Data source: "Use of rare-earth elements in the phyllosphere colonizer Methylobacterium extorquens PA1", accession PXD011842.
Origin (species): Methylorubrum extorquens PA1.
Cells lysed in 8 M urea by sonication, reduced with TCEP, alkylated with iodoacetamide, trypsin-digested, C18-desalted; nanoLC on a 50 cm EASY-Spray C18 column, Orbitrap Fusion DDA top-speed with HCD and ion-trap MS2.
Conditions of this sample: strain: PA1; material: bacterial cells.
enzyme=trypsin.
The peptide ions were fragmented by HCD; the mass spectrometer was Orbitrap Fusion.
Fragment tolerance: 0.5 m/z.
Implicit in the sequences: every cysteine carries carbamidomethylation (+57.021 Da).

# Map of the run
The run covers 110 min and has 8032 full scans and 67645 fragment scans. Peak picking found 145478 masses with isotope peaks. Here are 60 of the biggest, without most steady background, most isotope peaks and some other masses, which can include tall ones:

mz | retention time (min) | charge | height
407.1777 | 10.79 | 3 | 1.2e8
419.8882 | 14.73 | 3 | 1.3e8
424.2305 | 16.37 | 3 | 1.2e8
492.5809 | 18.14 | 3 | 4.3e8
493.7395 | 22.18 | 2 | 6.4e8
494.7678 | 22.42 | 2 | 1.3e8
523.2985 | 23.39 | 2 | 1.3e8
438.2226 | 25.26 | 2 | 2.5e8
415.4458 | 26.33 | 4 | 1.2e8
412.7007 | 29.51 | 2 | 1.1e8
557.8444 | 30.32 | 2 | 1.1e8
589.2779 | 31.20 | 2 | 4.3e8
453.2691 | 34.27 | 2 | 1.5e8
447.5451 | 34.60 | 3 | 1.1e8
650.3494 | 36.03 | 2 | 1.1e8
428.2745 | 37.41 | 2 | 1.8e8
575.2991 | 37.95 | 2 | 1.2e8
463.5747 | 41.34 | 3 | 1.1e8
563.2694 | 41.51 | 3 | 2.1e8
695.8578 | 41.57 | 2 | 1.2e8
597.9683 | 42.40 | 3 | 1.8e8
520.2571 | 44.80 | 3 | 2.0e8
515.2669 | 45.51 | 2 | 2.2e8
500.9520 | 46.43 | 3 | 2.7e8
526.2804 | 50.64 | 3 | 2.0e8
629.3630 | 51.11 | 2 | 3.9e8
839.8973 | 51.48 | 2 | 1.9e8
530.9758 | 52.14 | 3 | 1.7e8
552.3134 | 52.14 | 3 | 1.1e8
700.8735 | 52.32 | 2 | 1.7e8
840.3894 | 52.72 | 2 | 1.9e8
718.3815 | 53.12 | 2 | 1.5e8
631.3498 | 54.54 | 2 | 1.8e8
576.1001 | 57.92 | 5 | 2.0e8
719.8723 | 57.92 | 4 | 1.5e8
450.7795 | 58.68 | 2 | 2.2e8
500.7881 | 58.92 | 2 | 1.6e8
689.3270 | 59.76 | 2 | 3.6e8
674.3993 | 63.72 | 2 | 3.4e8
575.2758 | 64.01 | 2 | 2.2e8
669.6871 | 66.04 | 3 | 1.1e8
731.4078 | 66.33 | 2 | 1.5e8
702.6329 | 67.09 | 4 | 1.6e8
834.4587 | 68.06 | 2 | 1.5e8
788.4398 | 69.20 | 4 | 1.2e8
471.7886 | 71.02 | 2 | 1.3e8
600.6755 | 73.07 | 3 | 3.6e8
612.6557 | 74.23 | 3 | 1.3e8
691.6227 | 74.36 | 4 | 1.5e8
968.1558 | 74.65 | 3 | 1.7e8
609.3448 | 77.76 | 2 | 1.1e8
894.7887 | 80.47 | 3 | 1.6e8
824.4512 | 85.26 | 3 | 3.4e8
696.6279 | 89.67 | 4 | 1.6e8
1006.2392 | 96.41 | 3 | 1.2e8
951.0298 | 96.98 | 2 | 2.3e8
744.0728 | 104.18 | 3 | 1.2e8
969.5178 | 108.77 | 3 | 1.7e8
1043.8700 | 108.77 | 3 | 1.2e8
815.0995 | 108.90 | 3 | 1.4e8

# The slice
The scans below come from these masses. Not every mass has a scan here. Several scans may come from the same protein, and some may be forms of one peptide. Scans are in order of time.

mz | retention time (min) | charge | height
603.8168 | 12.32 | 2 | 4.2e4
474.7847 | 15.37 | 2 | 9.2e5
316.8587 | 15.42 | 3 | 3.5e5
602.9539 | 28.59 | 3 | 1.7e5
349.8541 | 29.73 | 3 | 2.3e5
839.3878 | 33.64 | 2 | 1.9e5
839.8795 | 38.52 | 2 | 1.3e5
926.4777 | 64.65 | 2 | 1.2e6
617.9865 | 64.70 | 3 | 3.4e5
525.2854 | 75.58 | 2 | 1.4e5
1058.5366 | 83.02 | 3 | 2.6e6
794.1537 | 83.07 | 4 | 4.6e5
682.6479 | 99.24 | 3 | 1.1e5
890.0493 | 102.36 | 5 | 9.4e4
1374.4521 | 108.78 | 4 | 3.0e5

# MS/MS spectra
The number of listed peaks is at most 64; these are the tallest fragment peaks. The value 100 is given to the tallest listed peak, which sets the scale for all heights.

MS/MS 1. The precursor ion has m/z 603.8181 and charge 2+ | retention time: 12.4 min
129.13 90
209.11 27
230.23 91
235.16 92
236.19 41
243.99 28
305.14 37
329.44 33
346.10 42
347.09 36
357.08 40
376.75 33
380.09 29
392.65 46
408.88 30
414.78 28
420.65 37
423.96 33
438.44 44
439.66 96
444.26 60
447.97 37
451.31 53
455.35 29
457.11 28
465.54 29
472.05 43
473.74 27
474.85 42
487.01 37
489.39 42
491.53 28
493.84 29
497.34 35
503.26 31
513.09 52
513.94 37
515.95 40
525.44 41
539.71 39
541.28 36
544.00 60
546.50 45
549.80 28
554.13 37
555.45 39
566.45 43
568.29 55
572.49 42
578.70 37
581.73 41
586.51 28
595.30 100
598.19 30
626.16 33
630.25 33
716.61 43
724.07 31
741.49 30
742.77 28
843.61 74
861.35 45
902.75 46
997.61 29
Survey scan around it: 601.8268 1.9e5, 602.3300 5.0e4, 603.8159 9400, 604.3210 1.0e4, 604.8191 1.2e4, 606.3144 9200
Peak annotations: a1 or y1-H2O at 129.13; y3 at 305.14; a3 at 329.44; b4 at 444.26; y4 at 465.54; b5 at 572.49; p-H2O^2+ at 595.30; b7 at 742.77
Interpretation: RLSSQGLCTGK
Match confidence: 0.55
Also possible: anything else (0.45)
Protein: Glycoside hydrolase (BK022_09580, A0A1S1PA45, Methylorubrum extorquens), if the peptide is right

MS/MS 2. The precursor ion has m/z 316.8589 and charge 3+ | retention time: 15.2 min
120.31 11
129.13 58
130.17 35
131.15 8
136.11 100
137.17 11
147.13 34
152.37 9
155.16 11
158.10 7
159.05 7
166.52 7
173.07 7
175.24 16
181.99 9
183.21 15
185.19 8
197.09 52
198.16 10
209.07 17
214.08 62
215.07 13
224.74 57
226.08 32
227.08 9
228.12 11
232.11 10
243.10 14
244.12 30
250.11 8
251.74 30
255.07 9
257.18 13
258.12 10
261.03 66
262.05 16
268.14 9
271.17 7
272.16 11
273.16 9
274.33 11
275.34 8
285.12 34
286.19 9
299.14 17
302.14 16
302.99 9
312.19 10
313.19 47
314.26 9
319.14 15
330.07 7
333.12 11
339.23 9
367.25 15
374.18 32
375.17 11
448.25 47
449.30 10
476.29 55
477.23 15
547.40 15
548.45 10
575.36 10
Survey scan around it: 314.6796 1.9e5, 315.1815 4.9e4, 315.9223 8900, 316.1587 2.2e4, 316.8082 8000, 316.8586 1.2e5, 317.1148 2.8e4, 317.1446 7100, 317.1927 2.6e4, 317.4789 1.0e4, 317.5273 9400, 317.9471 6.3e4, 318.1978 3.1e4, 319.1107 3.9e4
Peak annotations: Y immonium at 136.11; y1 at 147.13; b2-NH3 at 197.09; b2 at 214.08; y2-H2O at 243.10; y2 at 261.03; a3 at 285.12; b3 at 313.19; y3 at 374.18; y3 isotope at 375.17; b4 at 476.29; b4 isotope at 477.23; b5 at 575.36
Interpretation: GRVYVINK
Match confidence: 0.90
Protein: Large ribosomal subunit protein bL36 (rpmJ, A9W6C6, Methylorubrum extorquens)

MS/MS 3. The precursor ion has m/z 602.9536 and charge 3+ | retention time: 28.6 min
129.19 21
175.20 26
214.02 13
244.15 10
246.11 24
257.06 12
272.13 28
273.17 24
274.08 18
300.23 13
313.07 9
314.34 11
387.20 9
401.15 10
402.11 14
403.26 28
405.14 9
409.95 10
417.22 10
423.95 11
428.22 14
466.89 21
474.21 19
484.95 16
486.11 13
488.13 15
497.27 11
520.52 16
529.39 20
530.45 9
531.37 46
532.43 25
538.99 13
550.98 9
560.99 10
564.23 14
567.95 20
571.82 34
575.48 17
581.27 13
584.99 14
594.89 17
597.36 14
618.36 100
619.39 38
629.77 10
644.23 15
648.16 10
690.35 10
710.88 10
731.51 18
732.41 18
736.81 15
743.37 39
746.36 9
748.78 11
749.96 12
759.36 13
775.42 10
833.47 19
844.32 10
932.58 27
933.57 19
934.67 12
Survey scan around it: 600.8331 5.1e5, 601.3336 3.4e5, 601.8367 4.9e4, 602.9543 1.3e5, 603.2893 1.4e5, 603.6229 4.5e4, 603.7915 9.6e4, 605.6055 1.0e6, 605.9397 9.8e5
Peak annotations: y1 at 175.20; y3 at 403.26; b9^2+ at 423.95; y4 at 474.21; y5 at 531.37; b11^2+ at 538.99; y6 at 618.36; y6 isotope at 619.39; y7 at 731.51; b16-H2O^2+ at 743.37; b8 at 759.36
Interpretation: KNAN[Deamidated]GASDSETLSGAVER
Match confidence: 0.50
Also possible: KN[Deamidated]ANGASDSETLSGAVER (0.45)
Too few site-determining ions to place the modification firmly.
Protein: DNA-binding transcriptional regulator NtrC (glnG, A0A1S1P8H2, Methylorubrum extorquens)

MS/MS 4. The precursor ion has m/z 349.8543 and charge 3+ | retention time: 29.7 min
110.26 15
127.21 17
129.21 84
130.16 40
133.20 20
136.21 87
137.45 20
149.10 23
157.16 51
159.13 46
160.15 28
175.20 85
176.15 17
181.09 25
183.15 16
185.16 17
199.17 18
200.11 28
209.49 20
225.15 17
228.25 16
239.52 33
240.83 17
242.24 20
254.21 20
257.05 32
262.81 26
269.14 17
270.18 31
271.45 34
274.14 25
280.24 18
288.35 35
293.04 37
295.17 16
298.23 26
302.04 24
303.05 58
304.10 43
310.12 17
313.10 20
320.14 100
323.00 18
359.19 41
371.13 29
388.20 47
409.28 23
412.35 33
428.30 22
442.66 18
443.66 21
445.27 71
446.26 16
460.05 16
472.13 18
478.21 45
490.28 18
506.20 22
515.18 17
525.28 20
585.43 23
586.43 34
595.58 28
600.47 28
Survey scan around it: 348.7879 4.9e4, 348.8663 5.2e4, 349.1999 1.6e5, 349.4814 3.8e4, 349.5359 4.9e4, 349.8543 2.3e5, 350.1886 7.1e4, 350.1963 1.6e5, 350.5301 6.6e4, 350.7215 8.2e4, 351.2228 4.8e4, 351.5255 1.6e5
Peak annotations: Y immonium at 136.21; y1-H2O at 157.16; W immonium at 159.13; y1 at 175.20; y2 at 274.14; b2 at 320.14; y3 at 388.20; y7^2+ at 442.66; y4 at 445.27; y4 isotope at 446.26; a3 at 478.21; b3 at 506.20
Interpretation: YRWPGNVR
Match confidence: 0.99
Protein: DNA-binding transcriptional regulator NtrC (glnG, A0A1S1P8H2, Methylorubrum extorquens)

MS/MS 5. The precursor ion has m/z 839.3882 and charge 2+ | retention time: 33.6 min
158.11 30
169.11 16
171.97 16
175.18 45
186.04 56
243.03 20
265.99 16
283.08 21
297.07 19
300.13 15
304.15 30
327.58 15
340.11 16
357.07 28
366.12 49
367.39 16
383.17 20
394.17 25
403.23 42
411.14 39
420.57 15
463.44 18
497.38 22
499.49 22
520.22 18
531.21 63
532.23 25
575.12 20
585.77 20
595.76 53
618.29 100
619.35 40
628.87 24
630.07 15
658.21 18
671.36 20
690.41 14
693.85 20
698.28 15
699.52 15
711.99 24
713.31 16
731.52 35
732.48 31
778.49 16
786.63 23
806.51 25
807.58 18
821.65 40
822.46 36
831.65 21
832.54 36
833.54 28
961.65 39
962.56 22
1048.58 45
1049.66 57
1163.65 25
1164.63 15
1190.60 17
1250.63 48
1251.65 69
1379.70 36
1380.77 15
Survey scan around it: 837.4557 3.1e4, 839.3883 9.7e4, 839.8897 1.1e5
Peak annotations: a2 or y1-NH3 at 158.11; b2-NH3 at 169.11; y1 at 175.18; b2 at 186.04; b3-NH3 at 283.08; b3 at 300.13; y2 at 304.15; b4-NH3 at 340.11; b4 at 357.07; y3 at 403.23; b5-NH3 at 411.14; b6-H2O at 497.38; y5 at 531.21; y5 isotope at 532.23; y6 at 618.29; y6 isotope at 619.35; y7 at 731.52; y8 at 832.54; y9 at 961.65; y9 isotope at 962.56; y10 at 1048.58; y11 at 1163.65; y11 isotope at 1164.63; y12 at 1250.63
Interpretation: NANGASDSETLSGAVER
Match confidence: 0.99
Protein: DNA-binding transcriptional regulator NtrC (glnG, A0A1S1P8H2, Methylorubrum extorquens)

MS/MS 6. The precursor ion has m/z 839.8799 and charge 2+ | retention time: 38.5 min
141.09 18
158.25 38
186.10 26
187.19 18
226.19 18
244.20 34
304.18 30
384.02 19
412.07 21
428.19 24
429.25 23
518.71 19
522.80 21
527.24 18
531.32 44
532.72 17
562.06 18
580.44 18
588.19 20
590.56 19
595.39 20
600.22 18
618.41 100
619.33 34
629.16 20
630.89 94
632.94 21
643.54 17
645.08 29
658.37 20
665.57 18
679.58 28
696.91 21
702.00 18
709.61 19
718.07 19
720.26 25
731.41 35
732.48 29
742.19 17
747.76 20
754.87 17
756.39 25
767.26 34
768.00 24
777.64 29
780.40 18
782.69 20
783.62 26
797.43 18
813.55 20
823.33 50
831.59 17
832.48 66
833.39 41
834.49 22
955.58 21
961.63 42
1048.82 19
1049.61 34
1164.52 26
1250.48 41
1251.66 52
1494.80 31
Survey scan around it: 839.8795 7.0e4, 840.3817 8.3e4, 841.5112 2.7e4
Compared with scan 5, this peptide measures about 0.98 Da heavier. Shared peaks include that scan's b2, y2, y5, y6, y7, y8, y9 and y12.
Peak annotations: a2 at 158.25; b2 at 186.10; y2 at 304.18; b5-NH3 at 412.07; y5 at 531.32; y6 at 618.41; y6 isotope at 619.33; y7 at 731.41; y8 at 832.48; y8 isotope at 833.39; y9 at 961.63; y12 at 1250.48
Interpretation: NAN[Deamidated]GASDSETLSGAVER
Match confidence: 0.80
Also possible: N[Deamidated]ANGASDSETLSGAVER (0.10)
Too few site-determining ions to place the modification firmly.
Protein: DNA-binding transcriptional regulator NtrC (glnG, A0A1S1P8H2, Methylorubrum extorquens)

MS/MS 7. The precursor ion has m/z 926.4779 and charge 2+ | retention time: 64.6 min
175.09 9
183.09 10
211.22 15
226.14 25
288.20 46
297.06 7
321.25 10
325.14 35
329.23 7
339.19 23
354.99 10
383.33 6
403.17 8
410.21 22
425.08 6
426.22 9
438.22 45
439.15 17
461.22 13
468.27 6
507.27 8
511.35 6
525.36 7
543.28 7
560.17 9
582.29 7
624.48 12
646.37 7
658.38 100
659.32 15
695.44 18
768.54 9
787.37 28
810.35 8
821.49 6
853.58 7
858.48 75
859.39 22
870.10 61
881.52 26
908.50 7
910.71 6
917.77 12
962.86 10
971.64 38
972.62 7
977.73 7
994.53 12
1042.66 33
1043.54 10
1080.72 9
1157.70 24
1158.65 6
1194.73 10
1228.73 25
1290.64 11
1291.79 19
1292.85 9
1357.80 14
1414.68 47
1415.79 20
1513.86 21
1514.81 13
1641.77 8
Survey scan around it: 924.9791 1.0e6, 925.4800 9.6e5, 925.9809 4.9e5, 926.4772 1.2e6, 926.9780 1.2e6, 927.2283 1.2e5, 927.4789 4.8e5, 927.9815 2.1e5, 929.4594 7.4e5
Peak annotations: y1 at 175.09; a2 at 183.09; b2 at 211.22; y2 at 288.20; b3-H2O at 321.25; b3 at 339.19; y3 at 403.17; a4 at 410.21; b4 at 438.22; b4 isotope at 439.15; y5-H2O at 543.28; b6 at 624.48; y6 at 658.38; y6 isotope at 659.32; b7 at 695.44; y7 at 787.37; b8 at 810.35; y16^2+ at 821.49; a9 at 853.58; y8 at 858.48; y8 isotope at 859.39; y17^2+ at 870.10; b9 at 881.52; p-H2O^2+ at 917.77; y9 at 971.64; y9 isotope at 972.62; b10-NH3 at 977.73; b10 at 994.53; y10 at 1042.66; y10 isotope at 1043.54; y11 at 1157.70; y11 isotope at 1158.65; b12 at 1194.73; y12 at 1228.73; b13 at 1291.79; b13 isotope at 1292.85; y13 at 1357.80; y14 at 1414.68; y14 isotope at 1415.79; y15 at 1513.86; y15 isotope at 1514.81; y16 at 1641.77
Interpretation: LPQVGEADAIAEPSADLR
Match confidence: 0.99
Protein: GcrA cell cycle regulator (BK022_05830, A0A1S1PBN2, Methylorubrum extorquens)

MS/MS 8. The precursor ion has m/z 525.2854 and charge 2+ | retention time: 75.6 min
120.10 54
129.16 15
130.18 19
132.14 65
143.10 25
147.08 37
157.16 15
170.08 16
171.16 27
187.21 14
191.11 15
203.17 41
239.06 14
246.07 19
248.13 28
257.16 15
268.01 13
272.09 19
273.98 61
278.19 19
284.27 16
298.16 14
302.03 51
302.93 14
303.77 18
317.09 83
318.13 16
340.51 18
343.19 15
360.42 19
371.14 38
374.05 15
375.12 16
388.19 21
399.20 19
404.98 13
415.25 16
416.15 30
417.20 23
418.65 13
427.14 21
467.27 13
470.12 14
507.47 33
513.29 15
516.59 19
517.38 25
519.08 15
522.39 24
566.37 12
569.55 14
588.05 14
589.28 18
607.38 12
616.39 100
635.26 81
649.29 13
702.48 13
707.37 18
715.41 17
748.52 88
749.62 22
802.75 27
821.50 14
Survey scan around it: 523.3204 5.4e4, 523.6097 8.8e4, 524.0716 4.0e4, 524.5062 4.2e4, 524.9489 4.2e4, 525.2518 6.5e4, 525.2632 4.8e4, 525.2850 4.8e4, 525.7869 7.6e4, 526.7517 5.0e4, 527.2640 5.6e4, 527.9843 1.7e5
Peak annotations: nothing assigned
Interpretation: none found

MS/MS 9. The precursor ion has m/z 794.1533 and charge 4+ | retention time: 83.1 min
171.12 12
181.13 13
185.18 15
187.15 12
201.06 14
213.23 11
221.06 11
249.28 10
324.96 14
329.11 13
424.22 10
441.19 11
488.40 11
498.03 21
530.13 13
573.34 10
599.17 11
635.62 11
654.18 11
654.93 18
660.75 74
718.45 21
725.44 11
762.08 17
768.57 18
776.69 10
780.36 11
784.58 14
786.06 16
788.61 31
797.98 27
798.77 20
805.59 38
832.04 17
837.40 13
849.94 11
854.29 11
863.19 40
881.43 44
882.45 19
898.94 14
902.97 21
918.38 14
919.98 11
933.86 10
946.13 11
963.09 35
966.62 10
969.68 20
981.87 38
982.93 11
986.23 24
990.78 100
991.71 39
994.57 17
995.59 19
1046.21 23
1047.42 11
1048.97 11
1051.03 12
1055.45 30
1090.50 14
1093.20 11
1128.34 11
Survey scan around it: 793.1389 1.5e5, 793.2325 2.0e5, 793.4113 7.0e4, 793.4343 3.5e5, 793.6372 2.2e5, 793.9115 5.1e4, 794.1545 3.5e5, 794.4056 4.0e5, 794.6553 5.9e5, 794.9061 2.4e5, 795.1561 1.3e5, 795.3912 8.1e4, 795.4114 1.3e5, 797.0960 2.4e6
Peak annotations: y5 at 654.18; y18^3+ at 660.75; b15^2+ at 725.44; y7-H2O at 780.36; y14^2+ at 805.59; y15^2+ at 863.19; b9 at 881.43; b9 isotope at 882.45; y16^2+ at 898.94; y27^3+ at 946.13; y18^2+ at 990.78; b10 at 994.57; y19^2+ at 1055.45; y20^2+ at 1090.50
Interpretation: LPQVGEADAIAEPSADLRVPFAQSGTFVCK
Match confidence: 0.90
Protein: GcrA cell cycle regulator (BK022_05830, A0A1S1PBN2, Methylorubrum extorquens)

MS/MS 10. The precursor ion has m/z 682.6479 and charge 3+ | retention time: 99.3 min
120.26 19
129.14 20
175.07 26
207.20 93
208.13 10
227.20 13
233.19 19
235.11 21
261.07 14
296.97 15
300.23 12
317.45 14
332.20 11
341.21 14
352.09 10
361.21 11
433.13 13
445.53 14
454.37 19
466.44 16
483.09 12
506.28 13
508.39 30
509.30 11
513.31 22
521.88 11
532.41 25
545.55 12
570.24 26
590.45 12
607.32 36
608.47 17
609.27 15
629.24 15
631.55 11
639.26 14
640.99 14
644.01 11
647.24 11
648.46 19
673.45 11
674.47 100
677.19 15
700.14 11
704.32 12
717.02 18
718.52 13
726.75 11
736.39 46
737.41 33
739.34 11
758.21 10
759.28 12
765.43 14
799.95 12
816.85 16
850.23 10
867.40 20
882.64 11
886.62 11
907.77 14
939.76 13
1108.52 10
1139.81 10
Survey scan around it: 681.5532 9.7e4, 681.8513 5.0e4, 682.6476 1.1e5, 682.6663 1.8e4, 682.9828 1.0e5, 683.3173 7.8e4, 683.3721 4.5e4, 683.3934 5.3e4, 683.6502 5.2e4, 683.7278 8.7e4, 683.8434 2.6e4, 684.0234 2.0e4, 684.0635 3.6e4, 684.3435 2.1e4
Peak annotations: y1 at 175.07; a2 at 207.20; b2 at 235.11; y2 at 361.21; b4-H2O at 433.13; y3 at 508.39; y3 isotope at 509.30; b11^2+ at 590.45; y4 at 607.32; y4 isotope at 608.47; y5 at 736.39; b7 at 765.43; y6 at 867.40; b10 at 1108.52
Interpretation: SFDTDKALDDAMEVFWR
Match confidence: 0.99
Protein: TetR/AcrR family transcriptional regulator (KEC54_25170, A0AAX3WG54, Methylorubrum extorquens)

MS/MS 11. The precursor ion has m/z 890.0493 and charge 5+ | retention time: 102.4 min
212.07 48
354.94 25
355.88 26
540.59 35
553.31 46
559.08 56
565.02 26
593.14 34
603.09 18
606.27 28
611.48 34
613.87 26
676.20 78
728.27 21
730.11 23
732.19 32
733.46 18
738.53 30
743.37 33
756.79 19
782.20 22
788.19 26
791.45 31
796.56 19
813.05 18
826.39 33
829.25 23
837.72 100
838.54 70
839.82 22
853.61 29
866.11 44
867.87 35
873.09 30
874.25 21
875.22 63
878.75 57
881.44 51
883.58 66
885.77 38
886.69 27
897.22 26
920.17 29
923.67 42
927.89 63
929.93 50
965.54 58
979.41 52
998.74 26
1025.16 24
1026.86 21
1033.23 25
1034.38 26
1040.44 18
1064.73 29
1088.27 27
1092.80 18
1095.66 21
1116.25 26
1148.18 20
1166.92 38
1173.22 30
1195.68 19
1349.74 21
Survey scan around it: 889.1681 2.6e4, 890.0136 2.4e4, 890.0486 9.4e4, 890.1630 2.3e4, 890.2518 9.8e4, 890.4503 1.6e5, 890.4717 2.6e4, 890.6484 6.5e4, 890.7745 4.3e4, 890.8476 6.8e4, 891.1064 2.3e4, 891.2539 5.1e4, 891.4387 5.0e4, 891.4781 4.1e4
Peak annotations: nothing assigned
Interpretation: unassigned

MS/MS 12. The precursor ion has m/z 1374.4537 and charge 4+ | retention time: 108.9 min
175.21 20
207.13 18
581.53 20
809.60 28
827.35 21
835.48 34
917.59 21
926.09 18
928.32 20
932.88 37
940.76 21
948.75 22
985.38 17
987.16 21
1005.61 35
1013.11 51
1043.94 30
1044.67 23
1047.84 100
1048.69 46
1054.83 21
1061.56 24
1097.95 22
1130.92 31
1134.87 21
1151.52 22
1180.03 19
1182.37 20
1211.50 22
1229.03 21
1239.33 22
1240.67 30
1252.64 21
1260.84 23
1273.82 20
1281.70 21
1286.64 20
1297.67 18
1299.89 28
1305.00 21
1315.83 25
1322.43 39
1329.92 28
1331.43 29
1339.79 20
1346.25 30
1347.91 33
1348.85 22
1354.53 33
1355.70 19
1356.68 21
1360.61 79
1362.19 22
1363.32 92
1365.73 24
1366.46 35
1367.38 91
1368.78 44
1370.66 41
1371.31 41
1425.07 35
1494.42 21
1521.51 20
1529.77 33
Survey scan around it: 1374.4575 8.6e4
Peak annotations: nothing assigned
Interpretation: no peptide assigned

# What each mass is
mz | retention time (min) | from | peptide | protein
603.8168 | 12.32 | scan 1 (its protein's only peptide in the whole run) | RLSSQGLCTGK (uncertain) | Glycoside hydrolase (A0A1S1PA45), if the peptide is right (rests on one peptide)
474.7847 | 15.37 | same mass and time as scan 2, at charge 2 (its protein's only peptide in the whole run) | GRVYVINK | rpmJ (rests on one peptide)
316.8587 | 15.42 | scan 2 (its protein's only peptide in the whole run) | GRVYVINK | rpmJ (rests on one peptide)
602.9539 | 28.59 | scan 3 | KNAN[Deamidated]GASDSETLSGAVER (site uncertain) | glnG
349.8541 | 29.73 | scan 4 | YRWPGNVR | glnG
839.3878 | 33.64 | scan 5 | NANGASDSETLSGAVER | glnG
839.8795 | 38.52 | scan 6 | NAN[Deamidated]GASDSETLSGAVER (site uncertain) | glnG
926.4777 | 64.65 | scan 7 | LPQVGEADAIAEPSADLR | GcrA cell cycle regulator (A0A1S1PBN2)
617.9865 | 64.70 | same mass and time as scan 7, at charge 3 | LPQVGEADAIAEPSADLR | GcrA cell cycle regulator (A0A1S1PBN2)
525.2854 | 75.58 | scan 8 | no label | -
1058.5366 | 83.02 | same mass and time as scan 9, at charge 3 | LPQVGEADAIAEPSADLRVPFAQSGTFVCK | GcrA cell cycle regulator (A0A1S1PBN2)
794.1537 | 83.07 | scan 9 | LPQVGEADAIAEPSADLRVPFAQSGTFVCK | GcrA cell cycle regulator (A0A1S1PBN2)
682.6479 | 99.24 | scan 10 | SFDTDKALDDAMEVFWR | TetR/AcrR family transcriptional regulator (A0AAX3WG54)
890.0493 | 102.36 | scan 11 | no label | -
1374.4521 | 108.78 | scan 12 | no label | -

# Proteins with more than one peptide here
- Scans 3, 4, 5 and 6: 3 peptides of DNA-binding transcriptional regulator NtrC (glnG, A0A1S1P8H2, Methylorubrum extorquens). These scans cover residues 349-356 and 401-418 of its 490 residues.
- Scans 7 and 9: 2 peptides of GcrA cell cycle regulator (BK022_05830, A0A1S1PBN2, Methylorubrum extorquens). These scans cover residues 7-36 of its 77 residues.